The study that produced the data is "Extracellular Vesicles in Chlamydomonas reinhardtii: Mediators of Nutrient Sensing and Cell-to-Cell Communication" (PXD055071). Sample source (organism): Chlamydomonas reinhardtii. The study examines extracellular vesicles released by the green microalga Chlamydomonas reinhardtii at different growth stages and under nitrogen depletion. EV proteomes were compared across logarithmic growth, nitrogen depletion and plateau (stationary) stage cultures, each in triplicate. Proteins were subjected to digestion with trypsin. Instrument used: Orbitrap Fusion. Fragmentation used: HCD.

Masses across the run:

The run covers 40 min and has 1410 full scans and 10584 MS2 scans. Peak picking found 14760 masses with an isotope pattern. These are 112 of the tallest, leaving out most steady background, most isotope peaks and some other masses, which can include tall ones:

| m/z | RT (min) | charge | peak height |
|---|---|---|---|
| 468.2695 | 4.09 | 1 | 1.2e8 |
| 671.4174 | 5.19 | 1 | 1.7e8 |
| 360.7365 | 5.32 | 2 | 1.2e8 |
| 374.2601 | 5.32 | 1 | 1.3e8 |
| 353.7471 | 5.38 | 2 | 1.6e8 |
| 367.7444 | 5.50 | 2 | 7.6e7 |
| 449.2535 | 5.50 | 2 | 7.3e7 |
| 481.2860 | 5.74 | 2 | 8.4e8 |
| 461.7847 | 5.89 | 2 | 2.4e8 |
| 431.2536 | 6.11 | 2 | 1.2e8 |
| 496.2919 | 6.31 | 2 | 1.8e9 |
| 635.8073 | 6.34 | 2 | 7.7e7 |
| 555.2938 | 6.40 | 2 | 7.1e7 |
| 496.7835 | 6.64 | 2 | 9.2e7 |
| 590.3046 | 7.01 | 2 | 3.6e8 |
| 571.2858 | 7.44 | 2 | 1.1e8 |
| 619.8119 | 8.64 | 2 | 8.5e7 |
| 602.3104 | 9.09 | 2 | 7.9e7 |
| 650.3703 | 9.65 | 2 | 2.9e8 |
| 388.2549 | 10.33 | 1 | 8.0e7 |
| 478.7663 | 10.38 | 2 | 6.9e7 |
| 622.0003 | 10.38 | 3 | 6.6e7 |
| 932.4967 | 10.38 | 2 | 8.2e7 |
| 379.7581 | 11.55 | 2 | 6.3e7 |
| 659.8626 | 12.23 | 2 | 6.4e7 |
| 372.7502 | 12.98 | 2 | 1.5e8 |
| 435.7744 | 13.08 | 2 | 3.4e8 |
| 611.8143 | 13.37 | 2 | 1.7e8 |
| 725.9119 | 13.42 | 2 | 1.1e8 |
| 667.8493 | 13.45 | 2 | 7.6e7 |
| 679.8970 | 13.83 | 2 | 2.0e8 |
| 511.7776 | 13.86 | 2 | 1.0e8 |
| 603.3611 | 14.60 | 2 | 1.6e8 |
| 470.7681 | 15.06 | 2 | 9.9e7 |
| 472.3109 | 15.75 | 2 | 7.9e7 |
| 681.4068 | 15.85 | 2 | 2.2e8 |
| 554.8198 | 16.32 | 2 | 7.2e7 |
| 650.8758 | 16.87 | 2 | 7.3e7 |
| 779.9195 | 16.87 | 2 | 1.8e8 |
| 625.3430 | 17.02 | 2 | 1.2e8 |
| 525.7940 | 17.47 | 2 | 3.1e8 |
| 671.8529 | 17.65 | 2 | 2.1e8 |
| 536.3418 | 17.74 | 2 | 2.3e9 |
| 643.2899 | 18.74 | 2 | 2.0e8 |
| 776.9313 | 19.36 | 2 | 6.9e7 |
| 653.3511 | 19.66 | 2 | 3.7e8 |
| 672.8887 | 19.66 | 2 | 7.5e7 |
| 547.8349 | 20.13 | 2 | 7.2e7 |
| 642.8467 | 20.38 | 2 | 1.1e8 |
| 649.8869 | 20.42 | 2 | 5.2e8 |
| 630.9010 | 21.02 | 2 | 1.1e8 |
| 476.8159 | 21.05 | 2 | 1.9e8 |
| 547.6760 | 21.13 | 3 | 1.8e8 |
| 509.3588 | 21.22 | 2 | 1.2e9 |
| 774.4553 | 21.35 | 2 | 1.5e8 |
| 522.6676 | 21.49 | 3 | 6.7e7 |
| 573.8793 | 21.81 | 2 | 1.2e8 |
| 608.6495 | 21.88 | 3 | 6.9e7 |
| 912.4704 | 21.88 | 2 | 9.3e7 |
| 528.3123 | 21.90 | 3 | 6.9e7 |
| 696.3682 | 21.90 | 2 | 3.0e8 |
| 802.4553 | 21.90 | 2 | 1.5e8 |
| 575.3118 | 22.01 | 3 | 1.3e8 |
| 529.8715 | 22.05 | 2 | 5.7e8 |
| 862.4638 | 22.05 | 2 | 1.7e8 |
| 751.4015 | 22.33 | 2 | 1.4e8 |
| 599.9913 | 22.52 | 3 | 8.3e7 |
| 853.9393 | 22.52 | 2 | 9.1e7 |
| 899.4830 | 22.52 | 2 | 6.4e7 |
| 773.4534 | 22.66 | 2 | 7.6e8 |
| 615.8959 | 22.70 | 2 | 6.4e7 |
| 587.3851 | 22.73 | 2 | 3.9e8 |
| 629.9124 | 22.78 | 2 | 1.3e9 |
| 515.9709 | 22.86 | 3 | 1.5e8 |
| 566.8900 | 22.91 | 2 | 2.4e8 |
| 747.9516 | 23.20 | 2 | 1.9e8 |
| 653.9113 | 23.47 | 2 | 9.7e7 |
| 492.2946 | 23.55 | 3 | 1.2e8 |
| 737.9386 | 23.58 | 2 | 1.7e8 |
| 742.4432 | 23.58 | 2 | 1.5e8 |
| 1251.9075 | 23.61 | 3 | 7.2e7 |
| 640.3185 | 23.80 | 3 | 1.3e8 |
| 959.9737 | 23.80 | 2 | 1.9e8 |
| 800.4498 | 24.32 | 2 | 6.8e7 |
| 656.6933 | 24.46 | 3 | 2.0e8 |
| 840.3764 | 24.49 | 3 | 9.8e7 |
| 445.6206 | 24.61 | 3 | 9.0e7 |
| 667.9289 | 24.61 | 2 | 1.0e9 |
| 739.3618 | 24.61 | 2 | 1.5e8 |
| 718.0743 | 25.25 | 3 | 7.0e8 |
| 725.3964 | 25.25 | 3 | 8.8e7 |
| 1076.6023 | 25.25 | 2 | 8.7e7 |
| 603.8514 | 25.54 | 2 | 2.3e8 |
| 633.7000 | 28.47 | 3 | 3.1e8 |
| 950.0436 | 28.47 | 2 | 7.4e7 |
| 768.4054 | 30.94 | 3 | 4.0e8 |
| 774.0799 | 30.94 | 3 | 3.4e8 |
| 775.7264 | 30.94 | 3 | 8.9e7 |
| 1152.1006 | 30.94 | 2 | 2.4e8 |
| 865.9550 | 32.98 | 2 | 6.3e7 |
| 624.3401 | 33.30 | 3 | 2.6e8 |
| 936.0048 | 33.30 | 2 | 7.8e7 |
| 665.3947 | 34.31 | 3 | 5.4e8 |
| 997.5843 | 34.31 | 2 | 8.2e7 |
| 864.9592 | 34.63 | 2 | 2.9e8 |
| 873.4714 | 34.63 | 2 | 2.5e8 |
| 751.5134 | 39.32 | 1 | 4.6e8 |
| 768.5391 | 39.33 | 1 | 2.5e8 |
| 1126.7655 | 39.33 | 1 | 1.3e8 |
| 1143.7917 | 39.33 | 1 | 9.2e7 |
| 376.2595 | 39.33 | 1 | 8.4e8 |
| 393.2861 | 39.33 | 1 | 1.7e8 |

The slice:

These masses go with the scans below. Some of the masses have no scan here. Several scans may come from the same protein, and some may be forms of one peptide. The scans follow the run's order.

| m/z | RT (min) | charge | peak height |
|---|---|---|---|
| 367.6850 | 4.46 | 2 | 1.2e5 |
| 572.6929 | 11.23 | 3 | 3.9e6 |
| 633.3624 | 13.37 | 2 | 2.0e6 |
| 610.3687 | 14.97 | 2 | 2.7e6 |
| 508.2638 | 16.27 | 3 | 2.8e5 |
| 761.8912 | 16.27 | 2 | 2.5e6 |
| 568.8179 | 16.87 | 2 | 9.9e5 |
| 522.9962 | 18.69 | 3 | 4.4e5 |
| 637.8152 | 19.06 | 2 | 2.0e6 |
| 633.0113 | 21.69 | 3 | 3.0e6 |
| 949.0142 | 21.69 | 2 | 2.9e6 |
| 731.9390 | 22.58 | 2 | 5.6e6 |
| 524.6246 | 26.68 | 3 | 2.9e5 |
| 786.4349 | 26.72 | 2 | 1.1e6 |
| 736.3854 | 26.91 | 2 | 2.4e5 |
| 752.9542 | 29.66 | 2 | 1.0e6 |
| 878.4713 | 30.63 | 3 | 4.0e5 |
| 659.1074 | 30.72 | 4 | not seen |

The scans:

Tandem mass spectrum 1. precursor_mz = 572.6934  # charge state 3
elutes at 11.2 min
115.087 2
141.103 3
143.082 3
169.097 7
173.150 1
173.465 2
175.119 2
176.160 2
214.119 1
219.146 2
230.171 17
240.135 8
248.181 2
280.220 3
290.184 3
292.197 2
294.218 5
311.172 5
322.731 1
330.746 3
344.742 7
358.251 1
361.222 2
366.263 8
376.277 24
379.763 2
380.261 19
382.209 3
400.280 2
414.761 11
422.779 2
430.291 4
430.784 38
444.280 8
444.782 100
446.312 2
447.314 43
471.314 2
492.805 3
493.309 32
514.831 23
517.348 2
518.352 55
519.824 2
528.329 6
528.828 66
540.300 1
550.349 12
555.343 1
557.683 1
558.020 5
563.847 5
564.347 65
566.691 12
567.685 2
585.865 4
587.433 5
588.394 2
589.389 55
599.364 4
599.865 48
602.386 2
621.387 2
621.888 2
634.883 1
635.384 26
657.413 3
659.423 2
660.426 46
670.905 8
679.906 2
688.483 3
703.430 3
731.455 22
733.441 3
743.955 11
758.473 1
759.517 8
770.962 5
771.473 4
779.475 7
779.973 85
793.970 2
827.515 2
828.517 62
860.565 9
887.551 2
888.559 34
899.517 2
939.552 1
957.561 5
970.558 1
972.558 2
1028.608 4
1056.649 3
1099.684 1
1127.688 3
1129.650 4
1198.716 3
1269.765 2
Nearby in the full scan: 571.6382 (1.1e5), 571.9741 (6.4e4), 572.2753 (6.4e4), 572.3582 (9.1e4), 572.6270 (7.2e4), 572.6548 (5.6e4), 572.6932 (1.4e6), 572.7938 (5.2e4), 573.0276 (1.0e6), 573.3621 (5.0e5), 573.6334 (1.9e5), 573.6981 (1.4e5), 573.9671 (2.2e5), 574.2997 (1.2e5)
Plausible peptides:
  [+229.1629]-K[+229.1629]TAEPAAAAAK[+229.1629] (confidence 0.99)
Protein: Glucose-6-phosphate 1-epimerase (CHLRE_05g234651v5, A0A2K3DSM7)
Peak assignments:
internal-AA-28 115.087
internal-PA-28 141.103
internal-AA 143.082
internal-PA 169.097
internal-AAA 214.119
intact tag 230.171
internal-PAA 240.135
b1^2 294.218
internal-PAAA 311.172
b2^2 344.742
y1 376.277
b3^2 380.261
internal-PAAAA 382.209
y7^2 414.761
y2-17 430.291
b4^2 444.782
y2 447.314
b5^2 493.309
y3 518.352
b6-18^2 519.824
b6^2 528.828
b7-18^2 555.343
b7^2 564.347
parent-18^3 566.691
b1 587.433
y4 589.389
b8^2 599.865
b9^2 635.384
y5 660.426
b10^2 670.905
b2 688.483
b3 759.517
y7 828.517
a4 860.565
b4 888.559
y8-18 939.552
y8 957.561
b6 1056.649
a7 1099.684
b7 1127.688
y10 1129.650
b8 1198.716
b9 1269.765

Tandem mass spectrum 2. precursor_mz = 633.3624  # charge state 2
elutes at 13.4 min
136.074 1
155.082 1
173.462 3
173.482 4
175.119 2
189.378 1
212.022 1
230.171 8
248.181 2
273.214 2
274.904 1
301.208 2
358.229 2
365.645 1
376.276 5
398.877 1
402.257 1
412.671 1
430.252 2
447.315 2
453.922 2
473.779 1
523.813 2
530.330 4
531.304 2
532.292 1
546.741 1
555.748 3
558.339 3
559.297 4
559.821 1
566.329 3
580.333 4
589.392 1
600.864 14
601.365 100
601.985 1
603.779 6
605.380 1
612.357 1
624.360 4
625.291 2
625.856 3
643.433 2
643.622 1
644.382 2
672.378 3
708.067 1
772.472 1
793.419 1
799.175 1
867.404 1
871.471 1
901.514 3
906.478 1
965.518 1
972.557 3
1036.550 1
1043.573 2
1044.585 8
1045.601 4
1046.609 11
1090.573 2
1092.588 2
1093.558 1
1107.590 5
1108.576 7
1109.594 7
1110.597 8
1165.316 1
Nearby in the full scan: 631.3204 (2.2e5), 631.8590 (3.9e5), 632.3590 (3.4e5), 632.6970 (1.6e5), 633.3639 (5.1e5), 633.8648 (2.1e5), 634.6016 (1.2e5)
Plausible peptides:
  [+229.1629]-AEELM[+15.9949]AK[+229.1629] (confidence 0.90)
Protein: EF-hand domain-containing protein (CHLRE_16g650750v5, A0A2K3CSU1)
Peak assignments:
intact tag 230.171
a1 273.214
b1 301.208
y1 376.276
a2 402.257
b2 430.252
y2 447.315
a3 531.304
b3 559.297
parent-64^2 601.365
parent-18^2 624.360
y4-64 643.433
a4 644.382
b4 672.378
y6 965.518

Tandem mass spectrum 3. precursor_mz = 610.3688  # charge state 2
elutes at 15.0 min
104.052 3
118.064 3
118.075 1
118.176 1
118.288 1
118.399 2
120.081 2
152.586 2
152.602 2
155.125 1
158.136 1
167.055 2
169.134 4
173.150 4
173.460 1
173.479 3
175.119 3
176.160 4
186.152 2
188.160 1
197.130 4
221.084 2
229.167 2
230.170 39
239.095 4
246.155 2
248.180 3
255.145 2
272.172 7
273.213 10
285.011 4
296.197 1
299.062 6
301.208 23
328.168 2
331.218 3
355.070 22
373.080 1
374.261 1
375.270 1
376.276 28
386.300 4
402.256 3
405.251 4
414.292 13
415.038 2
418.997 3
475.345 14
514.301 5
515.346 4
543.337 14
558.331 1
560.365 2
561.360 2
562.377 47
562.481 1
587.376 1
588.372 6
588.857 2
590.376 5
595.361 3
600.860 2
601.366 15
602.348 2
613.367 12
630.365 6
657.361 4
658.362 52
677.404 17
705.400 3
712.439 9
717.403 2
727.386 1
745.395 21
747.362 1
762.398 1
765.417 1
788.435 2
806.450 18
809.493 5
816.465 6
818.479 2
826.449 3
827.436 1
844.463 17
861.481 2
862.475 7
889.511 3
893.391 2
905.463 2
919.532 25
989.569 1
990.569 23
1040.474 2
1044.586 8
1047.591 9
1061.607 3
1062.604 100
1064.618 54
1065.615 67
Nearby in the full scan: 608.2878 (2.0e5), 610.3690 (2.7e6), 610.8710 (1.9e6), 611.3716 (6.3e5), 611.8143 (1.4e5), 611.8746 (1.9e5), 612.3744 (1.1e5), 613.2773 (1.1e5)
Plausible peptides:
  [+229.1629]-ALEDSVK[+229.1629] (confidence 0.99)
Protein: T-complex protein 1 subunit gamma (CHLRE_10g443250v5, A8II42)
Peak assignments:
intact tag 230.170
a1 273.213
b1 301.208
y1 376.276
a2 386.300
b2 414.292
y2 475.345
b3 543.337
y3 562.377
parent-18^2 601.366
a4 630.365
b4 658.362
y4 677.404
a5 717.403
b5-18 727.386
b5 745.395
y5-18 788.435
y5 806.450
a6 816.465
b6-18 826.449
b6 844.463
y6 919.532

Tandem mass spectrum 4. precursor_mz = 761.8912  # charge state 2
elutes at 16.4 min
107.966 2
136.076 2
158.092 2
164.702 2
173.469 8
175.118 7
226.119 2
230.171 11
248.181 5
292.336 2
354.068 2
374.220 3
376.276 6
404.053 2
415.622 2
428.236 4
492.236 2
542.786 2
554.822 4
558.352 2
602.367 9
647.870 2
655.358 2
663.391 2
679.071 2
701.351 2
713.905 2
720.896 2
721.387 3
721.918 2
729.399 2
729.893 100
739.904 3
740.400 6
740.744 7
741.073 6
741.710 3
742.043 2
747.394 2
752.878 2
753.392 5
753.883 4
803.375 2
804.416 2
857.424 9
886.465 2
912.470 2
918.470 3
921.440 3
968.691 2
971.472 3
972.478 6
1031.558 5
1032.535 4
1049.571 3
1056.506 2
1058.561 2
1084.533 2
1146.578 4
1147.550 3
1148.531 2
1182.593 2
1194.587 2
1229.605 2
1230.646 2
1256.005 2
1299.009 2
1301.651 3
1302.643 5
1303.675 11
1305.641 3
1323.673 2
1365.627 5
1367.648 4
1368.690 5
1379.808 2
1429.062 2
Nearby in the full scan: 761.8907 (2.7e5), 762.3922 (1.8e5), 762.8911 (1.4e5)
Plausible peptides:
  [+229.1629]-M[+15.9949]DLNSDNLISR (confidence 0.90)
Protein: EF-hand domain-containing protein (CHLRE_16g650750v5, A0A2K3CSU1)
Peak assignments:
y1-17 158.092
y1 175.118
intact tag 230.171
b2-64 428.236
b2 492.236
y5 602.367
b4-18 701.351
parent-64^2 729.893
parent-18^2 752.878
parent-17^2 753.392
y7 804.416
b6-64 857.424
y8 918.470
b7-64 971.472
y9 1031.558
y10 1146.578
b8 1148.531

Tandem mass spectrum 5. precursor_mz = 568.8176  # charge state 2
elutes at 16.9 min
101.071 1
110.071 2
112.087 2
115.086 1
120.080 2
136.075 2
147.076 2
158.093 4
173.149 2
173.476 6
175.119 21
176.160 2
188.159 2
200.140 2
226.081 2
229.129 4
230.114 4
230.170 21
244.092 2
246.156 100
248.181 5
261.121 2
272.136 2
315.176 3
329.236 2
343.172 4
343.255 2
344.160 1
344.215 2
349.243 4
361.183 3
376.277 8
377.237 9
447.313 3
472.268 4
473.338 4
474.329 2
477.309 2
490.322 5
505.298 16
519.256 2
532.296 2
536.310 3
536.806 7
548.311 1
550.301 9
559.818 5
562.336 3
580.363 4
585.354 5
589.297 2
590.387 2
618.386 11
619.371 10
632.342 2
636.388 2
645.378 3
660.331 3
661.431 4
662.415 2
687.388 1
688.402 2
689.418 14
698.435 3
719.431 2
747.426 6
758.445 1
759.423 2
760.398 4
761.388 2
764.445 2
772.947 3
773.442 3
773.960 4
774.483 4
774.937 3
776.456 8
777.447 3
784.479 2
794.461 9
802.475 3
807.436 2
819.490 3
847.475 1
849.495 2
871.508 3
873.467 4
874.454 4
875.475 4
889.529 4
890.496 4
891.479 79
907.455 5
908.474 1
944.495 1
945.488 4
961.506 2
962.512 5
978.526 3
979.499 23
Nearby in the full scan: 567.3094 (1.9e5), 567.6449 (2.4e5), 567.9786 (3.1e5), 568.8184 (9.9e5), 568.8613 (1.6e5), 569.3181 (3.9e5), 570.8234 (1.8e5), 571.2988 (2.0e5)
Plausible peptides:
  [+229.1629]-FQLASN[+0.9840]AR (confidence 0.99)
Protein: Glucose-6-phosphate 1-epimerase (CHLRE_05g234651v5, A0A2K3DSM7)
Peak assignments:
Imm-Q 101.071
Imm-R-17 112.087
Imm-F 120.080
y1-17 158.093
y1 175.119
y2-17 229.129
intact tag 230.170
y2 246.156
y3-18 343.172
y3-17 344.160
a1 349.243
y3 361.183
b1 377.237
a2 477.309
b2 505.298
y5 519.256
parent-18^2 559.818
a3 590.387
b3 618.386
y6 632.342
b4 689.418
b5-18 758.445
b5-17 759.423
y7 760.398
b5 776.456
b6-18 873.467
b6-17 874.454
b6 891.479
b7-18 944.495
b7-17 945.488
b7 962.512

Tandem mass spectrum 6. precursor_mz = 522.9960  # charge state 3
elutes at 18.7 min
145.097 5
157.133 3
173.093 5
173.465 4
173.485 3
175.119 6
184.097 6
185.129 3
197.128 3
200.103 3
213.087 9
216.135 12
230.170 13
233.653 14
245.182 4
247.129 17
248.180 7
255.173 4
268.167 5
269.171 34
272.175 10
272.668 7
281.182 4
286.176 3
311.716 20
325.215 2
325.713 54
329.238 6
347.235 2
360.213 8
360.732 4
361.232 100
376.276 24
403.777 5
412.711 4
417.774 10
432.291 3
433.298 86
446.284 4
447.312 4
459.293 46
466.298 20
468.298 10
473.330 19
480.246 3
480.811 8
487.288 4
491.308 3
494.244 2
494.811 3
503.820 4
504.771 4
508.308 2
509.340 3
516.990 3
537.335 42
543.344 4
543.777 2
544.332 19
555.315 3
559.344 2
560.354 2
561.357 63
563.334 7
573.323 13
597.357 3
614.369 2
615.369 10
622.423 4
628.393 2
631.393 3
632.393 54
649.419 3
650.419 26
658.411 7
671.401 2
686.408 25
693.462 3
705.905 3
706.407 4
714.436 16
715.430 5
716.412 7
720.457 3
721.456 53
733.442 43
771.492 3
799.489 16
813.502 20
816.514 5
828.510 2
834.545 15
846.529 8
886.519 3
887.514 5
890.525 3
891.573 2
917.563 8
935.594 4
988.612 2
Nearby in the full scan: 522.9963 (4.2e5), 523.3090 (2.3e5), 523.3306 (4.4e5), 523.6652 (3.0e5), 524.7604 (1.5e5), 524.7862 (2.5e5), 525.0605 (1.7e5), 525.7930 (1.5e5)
Plausible peptides:
  [+229.1629]-VHALALTAQGK[+229.1629] (confidence 0.99)
Protein: AAA+ ATPase domain-containing protein (CHLRE_17g747247v5, A0A2K3CS49)
Peak assignments:
internal-TA-28 145.097
internal-AL-28 157.133
internal-TA 173.093
internal-AL 185.129
internal-AQ 200.103
intact tag 230.170
b2^2 233.653
internal-ALT-18 268.167
b3^2 269.171
y3-17^2 272.668
y3^2 281.182
internal-ALT 286.176
b4^2 325.713
b1 329.238
b5^2 361.232
y1 376.276
b6^2 417.774
y2 433.298
b2 466.298
b7^2 468.298
b8-18^2 494.811
b8^2 503.820
a3 509.340
parent-18^3 516.990
b3 537.335
y3-18 543.344
y3-17 544.332
y3 561.357
y4-17 615.369
a4 622.423
y4 632.393
b4 650.419
a5 693.462
y5-18 715.430
y5-17 716.412
b5 721.456
y5 733.442
y6-18 828.510
b6 834.545
y6 846.529
y7 917.563
b7 935.594
b8-18 988.612

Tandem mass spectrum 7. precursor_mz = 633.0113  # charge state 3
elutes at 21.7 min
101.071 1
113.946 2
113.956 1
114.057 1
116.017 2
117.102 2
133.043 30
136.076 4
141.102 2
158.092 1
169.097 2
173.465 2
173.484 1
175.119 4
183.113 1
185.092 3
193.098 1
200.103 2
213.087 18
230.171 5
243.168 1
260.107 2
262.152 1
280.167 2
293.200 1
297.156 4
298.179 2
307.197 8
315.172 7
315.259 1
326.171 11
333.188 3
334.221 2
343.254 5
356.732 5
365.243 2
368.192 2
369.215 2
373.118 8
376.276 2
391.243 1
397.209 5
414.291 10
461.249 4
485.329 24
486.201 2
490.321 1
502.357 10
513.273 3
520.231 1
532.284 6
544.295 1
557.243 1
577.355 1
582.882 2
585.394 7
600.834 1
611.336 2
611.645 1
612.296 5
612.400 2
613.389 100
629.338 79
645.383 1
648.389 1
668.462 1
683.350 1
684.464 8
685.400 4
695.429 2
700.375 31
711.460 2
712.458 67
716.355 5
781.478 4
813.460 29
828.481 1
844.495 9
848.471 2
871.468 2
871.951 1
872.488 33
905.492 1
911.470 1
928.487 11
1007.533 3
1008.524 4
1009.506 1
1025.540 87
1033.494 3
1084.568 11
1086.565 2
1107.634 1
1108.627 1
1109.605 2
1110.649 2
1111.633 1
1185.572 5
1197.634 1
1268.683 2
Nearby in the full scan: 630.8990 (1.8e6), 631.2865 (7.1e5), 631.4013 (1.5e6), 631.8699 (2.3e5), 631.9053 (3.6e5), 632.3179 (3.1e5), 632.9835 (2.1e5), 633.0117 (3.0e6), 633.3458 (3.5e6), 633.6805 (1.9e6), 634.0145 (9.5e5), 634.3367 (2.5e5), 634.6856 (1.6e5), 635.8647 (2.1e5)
Plausible peptides:
  [+229.1629]-LAAQVC[+57.0215]PDLAPAQASR (confidence 0.99)
Protein: AAA+ ATPase domain-containing protein (CHLRE_17g747247v5, A0A2K3CS49)
Peak assignments:
Imm-Q 101.071
Imm-C(cam) 133.043
internal-AP-28 141.102
y1-17 158.092
internal-AP 169.097
y1 175.119
internal-PD-28 185.092
internal-AQ 200.103
internal-PD 213.087
intact tag 230.171
internal-VC[+57.0215] 260.107
y2 262.152
internal-PAQ 297.156
y6^2 315.172
a1 315.259
internal-PDL 326.171
y3 333.188
b1 343.254
internal-APAQ 368.192
internal-C[+57.0215]PD 373.118
internal-PDLA 397.209
b2 414.291
y4 461.249
b3 485.329
internal-C[+57.0215]PDL 486.201
y10^2 513.273
y5 532.284
a4 585.394
b4 613.389
y6 629.338
y7-17 683.350
a5 684.464
b5-17 695.429
y7 700.375
b5 712.458
y8 813.460
a6 844.495
b6 872.488
y9 928.487
y10-18 1007.533
y10 1025.540
b8 1084.568
y11 1185.572
b10 1268.683

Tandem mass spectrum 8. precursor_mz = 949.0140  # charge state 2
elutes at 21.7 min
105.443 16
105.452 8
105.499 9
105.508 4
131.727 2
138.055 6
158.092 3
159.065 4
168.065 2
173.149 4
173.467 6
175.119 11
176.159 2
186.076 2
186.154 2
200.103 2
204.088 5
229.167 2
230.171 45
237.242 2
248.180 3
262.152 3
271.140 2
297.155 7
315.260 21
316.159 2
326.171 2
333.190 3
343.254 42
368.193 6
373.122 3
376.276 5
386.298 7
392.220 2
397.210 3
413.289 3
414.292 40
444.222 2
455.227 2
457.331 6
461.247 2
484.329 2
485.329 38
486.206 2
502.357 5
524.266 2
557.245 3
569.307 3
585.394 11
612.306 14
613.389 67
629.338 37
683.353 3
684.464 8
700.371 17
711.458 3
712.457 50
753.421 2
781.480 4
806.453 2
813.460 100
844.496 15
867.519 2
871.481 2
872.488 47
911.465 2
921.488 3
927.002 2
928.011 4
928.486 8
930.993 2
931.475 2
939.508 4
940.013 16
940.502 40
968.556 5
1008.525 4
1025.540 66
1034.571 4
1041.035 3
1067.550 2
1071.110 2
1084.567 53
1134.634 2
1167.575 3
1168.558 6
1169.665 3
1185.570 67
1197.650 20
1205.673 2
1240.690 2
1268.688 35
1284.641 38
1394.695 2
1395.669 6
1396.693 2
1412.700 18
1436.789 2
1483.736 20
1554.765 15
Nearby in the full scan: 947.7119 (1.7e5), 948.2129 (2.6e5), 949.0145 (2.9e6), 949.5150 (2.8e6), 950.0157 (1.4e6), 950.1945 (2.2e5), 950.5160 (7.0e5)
The same neutral mass as scan 7, in a different charge state and at about the same time. Shared peaks include that scan's y3, y4, y6, y7, y8, y9, y10 and y11.
Plausible peptides:
  [+229.1629]-LAAQVC[+57.0215]PDLAPAQASR (confidence 0.99)
Protein: AAA+ ATPase domain-containing protein (CHLRE_17g747247v5, A0A2K3CS49)
Peak assignments:
y1-17 158.092
y1 175.119
internal-AQ 200.103
intact tag 230.171
y2 262.152
internal-AAQ 271.140
internal-PAQ 297.155
a1 315.260
y3-17 316.159
internal-PDL 326.171
y3 333.190
b1 343.254
internal-APAQ 368.193
internal-C[+57.0215]PD 373.122
a2 386.298
internal-PDLA 397.210
b2 414.292
y4-17 444.222
internal-PAQAS 455.227
a3 457.331
y4 461.247
b3 485.329
internal-C[+57.0215]PDL 486.206
a4 585.394
y6-17 612.306
b4 613.389
y6 629.338
y7-17 683.353
a5 684.464
y7 700.371
b5 712.457
y8 813.460
a6 844.496
b6 872.488
y9-17 911.465
y9 928.486
parent-18^2 940.013
parent-17^2 940.502
y10 1025.540
b8-17 1067.550
b8 1084.567
a9 1169.665
y11 1185.570
b9 1197.650
a10 1240.690
b10 1268.688
y12 1284.641
y13-18 1394.695
y13-17 1395.669
y13 1412.700
b12 1436.789
y14 1483.736
y15 1554.765

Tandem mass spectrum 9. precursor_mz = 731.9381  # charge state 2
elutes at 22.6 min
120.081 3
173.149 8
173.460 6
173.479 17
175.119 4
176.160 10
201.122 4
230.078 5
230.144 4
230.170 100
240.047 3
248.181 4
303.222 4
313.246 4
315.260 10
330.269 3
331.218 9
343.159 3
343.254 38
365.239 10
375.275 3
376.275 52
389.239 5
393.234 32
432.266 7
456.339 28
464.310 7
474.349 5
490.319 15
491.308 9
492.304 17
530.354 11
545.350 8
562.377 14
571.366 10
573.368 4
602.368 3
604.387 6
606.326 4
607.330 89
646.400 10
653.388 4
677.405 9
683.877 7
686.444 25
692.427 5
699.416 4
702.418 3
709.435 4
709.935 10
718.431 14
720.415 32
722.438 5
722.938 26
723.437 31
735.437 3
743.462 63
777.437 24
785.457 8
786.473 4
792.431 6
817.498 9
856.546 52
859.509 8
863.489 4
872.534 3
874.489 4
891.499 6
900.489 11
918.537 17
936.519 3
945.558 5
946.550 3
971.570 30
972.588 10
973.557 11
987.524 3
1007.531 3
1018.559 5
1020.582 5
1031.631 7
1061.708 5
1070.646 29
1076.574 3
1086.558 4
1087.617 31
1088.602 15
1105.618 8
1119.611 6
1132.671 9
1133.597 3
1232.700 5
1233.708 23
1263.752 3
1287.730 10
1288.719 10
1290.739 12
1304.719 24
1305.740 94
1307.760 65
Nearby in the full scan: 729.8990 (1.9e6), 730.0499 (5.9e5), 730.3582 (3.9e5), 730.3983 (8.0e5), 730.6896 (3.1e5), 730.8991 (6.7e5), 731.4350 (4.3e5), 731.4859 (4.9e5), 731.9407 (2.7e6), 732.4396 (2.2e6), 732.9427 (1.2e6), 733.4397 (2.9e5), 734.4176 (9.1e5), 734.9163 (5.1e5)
Plausible peptides:
  [+229.1629]-YVDIGPVNK[+229.1629] (confidence 0.99)
Protein: Terpene cyclase/mutase family member (CHLRE_01g011100v5, A0A2K3E5J2)
Peak assignments:
intact tag 230.170
a1 365.239
y1 376.275
b1 393.234
a2 464.310
y2 490.319
b2 492.304
b3 607.330
y4 686.444
b4 720.415
parent-18^2 722.938
parent-18^2 13C 723.437
y5 743.462
b5 777.437
y6 856.546
b6 874.489
a7 945.558
y7 971.570
b7 973.557
y8 1070.646

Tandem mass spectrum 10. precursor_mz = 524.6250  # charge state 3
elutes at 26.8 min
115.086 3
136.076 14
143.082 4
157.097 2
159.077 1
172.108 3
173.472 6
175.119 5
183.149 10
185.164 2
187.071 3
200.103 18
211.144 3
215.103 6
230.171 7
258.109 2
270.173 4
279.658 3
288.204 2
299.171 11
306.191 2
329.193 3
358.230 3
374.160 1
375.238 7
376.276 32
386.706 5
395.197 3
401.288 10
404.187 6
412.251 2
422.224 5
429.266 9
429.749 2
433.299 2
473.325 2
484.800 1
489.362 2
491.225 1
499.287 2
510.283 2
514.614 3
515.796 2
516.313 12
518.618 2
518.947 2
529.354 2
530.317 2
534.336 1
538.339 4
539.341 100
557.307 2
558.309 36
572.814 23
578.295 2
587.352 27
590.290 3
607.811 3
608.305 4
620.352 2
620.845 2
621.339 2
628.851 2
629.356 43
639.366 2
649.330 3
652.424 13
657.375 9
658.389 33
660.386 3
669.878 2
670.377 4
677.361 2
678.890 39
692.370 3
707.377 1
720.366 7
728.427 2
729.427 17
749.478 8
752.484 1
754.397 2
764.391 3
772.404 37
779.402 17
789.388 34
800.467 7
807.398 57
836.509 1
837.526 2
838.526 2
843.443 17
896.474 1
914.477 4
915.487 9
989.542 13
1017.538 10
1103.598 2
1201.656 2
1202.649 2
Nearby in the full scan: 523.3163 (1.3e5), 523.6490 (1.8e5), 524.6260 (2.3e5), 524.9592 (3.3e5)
Plausible peptides:
  [+229.1629]-QAEVDAAAADLLR (confidence 0.99)
Protein: S1 motif domain-containing protein (CHLRE_07g348500v5, A0A2K3DL30)
Peak assignments:
y1 175.119
intact tag 230.171
internal-DAA 258.109
y2 288.204
b1 358.230
y3 401.288
b2 429.266
y4-17 499.287
y4 516.313
parent-18^3 518.618
parent-17^3 518.947
a3 530.317
b3 558.309
y5 587.352
b4-18 639.366
b4 657.375
y6 658.389
y7 729.427
b5-18 754.397
b5 772.404
y8 800.467
b6 843.443
b7-18 896.474
b7 914.477
y9 915.487

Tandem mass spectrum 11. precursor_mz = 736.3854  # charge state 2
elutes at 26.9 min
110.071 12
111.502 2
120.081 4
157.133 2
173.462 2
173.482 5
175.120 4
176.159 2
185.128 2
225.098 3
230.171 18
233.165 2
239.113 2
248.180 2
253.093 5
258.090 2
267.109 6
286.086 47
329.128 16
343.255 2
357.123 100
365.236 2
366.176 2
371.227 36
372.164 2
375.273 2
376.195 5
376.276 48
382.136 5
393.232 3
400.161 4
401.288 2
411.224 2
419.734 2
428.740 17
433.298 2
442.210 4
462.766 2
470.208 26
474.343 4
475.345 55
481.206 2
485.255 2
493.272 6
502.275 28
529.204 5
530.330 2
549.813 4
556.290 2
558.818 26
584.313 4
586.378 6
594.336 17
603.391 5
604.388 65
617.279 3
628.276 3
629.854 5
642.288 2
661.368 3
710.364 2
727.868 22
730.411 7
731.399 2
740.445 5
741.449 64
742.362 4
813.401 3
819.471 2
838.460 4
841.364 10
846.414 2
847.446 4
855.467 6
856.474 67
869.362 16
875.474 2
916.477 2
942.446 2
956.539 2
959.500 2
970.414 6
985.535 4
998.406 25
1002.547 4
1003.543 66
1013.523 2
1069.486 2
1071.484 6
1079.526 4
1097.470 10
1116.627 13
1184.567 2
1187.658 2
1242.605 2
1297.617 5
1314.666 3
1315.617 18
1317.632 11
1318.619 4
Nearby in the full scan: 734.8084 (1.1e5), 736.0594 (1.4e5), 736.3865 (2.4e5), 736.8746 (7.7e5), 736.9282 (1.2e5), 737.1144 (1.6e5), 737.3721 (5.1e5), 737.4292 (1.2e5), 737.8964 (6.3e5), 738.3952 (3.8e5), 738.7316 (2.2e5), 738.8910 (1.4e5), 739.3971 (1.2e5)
Plausible peptides:
  [+229.1629]-YYADAEELLR (confidence 0.90)
Protein: AAA+ ATPase domain-containing protein (CHLRE_17g747247v5, A0A2K3CS49)
Peak assignments:
y1 175.120
intact tag 230.171
a1 365.236
b1 393.232
y3 401.288
y4 530.330
b2 556.290
parent-17^2 727.868
y6 730.411
b4 742.362
b5 813.401
y8 916.477
b6 942.446
b7 1071.484
y9 1079.526
b8 1184.567

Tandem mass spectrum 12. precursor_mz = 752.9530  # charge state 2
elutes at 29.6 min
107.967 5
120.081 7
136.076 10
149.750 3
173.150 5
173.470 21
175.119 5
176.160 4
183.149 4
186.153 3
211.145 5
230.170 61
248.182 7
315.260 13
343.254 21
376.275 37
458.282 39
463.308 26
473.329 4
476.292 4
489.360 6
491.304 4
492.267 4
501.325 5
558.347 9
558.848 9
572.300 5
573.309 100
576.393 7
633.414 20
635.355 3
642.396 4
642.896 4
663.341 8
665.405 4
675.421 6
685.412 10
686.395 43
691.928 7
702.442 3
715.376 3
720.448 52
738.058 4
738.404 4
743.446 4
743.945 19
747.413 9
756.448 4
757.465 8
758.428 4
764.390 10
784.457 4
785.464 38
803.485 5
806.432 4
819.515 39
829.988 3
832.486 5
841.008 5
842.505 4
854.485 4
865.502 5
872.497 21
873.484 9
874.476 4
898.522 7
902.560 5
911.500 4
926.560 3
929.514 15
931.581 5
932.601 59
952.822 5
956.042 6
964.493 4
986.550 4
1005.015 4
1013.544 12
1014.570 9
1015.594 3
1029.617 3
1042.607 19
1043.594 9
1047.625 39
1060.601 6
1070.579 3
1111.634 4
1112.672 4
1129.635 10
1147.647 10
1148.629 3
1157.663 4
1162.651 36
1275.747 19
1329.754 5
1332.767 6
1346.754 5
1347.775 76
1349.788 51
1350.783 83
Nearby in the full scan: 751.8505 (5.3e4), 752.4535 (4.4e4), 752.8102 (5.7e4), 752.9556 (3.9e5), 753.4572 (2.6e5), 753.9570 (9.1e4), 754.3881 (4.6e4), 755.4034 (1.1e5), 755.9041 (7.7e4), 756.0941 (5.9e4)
Plausible peptides:
  [+229.1629]-IDDIVSGLSK[+229.1629] (confidence 0.99)
Protein: T-complex protein 1 subunit gamma (CHLRE_10g443250v5, A8II42)
Peak assignments:
intact tag 230.170
a1 315.260
b1 343.254
y1 376.275
b2 458.282
y2 463.308
b3 573.309
y3 576.393
y4 633.414
b4 686.395
y5-18 702.442
y5 720.448
parent-18^2 743.945
a5 757.465
b5 785.464
y6 819.515
b6-18 854.485
b6 872.497
b7-18 911.500
b7 929.514
y7 932.601
y8-18 1029.617
b8 1042.607
y8 1047.625
b9-18 1111.634
b9 1129.635
y9 1162.651

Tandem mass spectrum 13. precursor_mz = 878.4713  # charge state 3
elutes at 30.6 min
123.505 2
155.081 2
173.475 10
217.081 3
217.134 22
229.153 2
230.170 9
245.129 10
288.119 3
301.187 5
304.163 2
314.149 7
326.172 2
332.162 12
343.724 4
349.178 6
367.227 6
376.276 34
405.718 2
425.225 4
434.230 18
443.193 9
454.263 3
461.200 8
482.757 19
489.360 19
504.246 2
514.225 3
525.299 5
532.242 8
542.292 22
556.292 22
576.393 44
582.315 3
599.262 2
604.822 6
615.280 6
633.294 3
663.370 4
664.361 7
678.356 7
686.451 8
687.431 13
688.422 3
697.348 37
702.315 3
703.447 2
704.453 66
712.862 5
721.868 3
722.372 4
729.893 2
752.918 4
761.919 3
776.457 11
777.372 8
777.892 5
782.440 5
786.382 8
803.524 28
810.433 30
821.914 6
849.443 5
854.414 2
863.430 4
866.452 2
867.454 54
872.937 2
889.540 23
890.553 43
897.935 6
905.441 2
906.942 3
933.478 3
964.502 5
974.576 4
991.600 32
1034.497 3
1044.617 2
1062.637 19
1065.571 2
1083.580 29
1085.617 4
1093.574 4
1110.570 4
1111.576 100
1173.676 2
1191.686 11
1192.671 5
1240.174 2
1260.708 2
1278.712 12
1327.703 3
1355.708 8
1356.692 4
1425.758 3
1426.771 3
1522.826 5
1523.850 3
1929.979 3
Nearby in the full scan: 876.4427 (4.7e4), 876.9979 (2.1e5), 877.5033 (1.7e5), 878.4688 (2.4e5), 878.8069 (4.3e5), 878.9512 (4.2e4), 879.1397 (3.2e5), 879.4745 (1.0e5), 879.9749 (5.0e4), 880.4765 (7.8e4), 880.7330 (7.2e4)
Plausible peptides:
  [+229.1629]-HSAGDLGPFPFSEATSVQSLK[+229.1629] (confidence 0.99)
Protein: Uncharacterized protein (CHLRE_06g260400v5, A8HXJ7)
Peak assignments:
internal-GP 155.081
internal-SE 217.081
internal-PF-28 217.134
intact tag 230.170
internal-PF 245.129
internal-SEA 288.119
internal-PFS-18 314.149
internal-PFS 332.162
y4-18^2 343.724
b5^2 349.178
b1 367.227
y1 376.276
b6^2 405.718
b7-18^2 425.225
b7^2 434.230
b2 454.263
b8^2 482.757
y2 489.360
b3 525.299
internal-PFSEA 532.242
b9^2 556.292
y3 576.393
b4 582.315
b10^2 604.822
b11^2 678.356
y4-17 687.431
b5 697.348
y4 704.453
b12-18^2 712.862
b12^2 721.868
b12^2 13C 722.372
y12-18^2 752.918
y12^2 761.919
a6 782.440
b13^2 786.382
y5 803.524
b6 810.433
b14^2 821.914
b7-18 849.443
b15-18^2 863.430
b7 867.454
y6 890.553
b16-18^2 906.942
b8 964.502
y7-17 974.576
y7 991.600
y8-18 1044.617
y8 1062.637
a9 1083.580
b9-18 1093.574
b9 1111.576
y9-18 1173.676
y9 1191.686
y10-18 1260.708
y10 1278.712
a11 1327.703
b11 1355.708
y12 1522.826

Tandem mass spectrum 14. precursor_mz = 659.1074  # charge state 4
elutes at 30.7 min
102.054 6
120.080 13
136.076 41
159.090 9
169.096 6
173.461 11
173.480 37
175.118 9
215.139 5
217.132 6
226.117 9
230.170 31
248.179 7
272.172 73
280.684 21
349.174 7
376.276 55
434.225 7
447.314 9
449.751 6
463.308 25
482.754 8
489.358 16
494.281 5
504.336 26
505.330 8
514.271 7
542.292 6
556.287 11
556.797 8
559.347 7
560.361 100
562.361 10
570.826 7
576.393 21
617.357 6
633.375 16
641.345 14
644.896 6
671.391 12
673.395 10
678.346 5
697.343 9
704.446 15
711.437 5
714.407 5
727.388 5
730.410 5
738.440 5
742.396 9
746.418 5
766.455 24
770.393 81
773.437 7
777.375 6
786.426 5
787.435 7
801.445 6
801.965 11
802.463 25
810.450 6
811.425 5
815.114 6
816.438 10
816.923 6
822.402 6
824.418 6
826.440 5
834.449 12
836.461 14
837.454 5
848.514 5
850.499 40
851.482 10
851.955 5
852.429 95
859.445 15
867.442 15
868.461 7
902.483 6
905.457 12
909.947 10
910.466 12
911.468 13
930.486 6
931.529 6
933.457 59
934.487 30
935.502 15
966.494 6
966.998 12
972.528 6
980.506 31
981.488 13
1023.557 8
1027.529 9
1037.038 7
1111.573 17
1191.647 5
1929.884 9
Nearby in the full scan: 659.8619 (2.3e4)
The same neutral mass as scan 13, in a different charge state and at about the same time. Shared peaks include scan 13's b8^2, b9, b9^2, b11^2, y1, y2, y3 and y4.
Plausible peptides:
  [+229.1629]-HSAGDLGPFPFSEATSVQSLK[+229.1629] (confidence 0.90)
Protein: Uncharacterized protein (CHLRE_06g260400v5, A8HXJ7)
Peak assignments:
Imm-E 102.054
Imm-F 120.080
intact tag 230.170
b5^2 349.174
y1 376.276
b7^2 434.225
b8^2 482.754
y2 489.358
b9^2 556.287
y3 576.393
b11^2 678.346
b5 697.343
y4 704.446
b13-18^2 777.375
y13-18^2 826.440
b7 867.442
b9 1111.573

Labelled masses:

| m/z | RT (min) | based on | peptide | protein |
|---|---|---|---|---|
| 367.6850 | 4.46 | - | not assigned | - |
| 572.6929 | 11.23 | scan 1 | [+229.1629]-K[+229.1629]TAEPAAAAAK[+229.1629] | Glucose-6-phosphate 1-epimerase (A0A2K3DSM7) |
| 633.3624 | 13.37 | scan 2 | [+229.1629]-AEELM[+15.9949]AK[+229.1629] | EF-hand domain-containing protein (A0A2K3CSU1) |
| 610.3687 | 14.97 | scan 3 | [+229.1629]-ALEDSVK[+229.1629] | T-complex protein 1 subunit gamma (A8II42) |
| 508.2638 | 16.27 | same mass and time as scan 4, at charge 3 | [+229.1629]-M[+15.9949]DLNSDNLISR | EF-hand domain-containing protein (A0A2K3CSU1) |
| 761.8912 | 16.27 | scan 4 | [+229.1629]-M[+15.9949]DLNSDNLISR | EF-hand domain-containing protein (A0A2K3CSU1) |
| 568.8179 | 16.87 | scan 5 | [+229.1629]-FQLASN[+0.9840]AR | Glucose-6-phosphate 1-epimerase (A0A2K3DSM7) |
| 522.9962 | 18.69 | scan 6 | [+229.1629]-VHALALTAQGK[+229.1629] | AAA+ ATPase domain-containing protein (A0A2K3CS49) |
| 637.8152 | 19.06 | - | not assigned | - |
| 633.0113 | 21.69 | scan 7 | [+229.1629]-LAAQVC[+57.0215]PDLAPAQASR | AAA+ ATPase domain-containing protein (A0A2K3CS49) |
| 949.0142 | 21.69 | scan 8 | [+229.1629]-LAAQVC[+57.0215]PDLAPAQASR | AAA+ ATPase domain-containing protein (A0A2K3CS49) |
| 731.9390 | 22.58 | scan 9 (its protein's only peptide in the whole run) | [+229.1629]-YVDIGPVNK[+229.1629] | Terpene cyclase/mutase family member (A0A2K3E5J2) (rests on one peptide) |
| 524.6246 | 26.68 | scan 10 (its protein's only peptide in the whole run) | [+229.1629]-QAEVDAAAADLLR | S1 motif domain-containing protein (A0A2K3DL30) (rests on one peptide) |
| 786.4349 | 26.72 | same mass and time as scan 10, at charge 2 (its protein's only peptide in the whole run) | [+229.1629]-QAEVDAAAADLLR | S1 motif domain-containing protein (A0A2K3DL30) (rests on one peptide) |
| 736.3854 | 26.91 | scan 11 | [+229.1629]-YYADAEELLR | AAA+ ATPase domain-containing protein (A0A2K3CS49) |
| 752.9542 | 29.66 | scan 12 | [+229.1629]-IDDIVSGLSK[+229.1629] | T-complex protein 1 subunit gamma (A8II42) |
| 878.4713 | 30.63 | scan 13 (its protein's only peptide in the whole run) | [+229.1629]-HSAGDLGPFPFSEATSVQSLK[+229.1629] | Uncharacterized protein (A8HXJ7) (rests on one peptide) |
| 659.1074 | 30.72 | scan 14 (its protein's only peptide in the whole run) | [+229.1629]-HSAGDLGPFPFSEATSVQSLK[+229.1629] | Uncharacterized protein (A8HXJ7) (rests on one peptide) |

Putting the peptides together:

- Scans 1 and 5: 2 peptides of Glucose-6-phosphate 1-epimerase (CHLRE_05g234651v5, A0A2K3DSM7). These scans cover residues 395-405 and 463-470 of its 648 residues.
- Scans 2 and 4: 2 peptides of EF-hand domain-containing protein (CHLRE_16g650750v5, A0A2K3CSU1). These scans cover residues 110-127 of its 255 residues.
- Scans 3 and 12: 2 peptides of T-complex protein 1 subunit gamma (CHLRE_10g443250v5, A8II42). These scans cover residues 127-133 and 518-527 of its 555 residues.
- Scans 6, 7, 8 and 11: 3 peptides of AAA+ ATPase domain-containing protein (CHLRE_17g747247v5, A0A2K3CS49). These scans cover residues 761-776, 1080-1090 and 1134-1143 of its 1846 residues.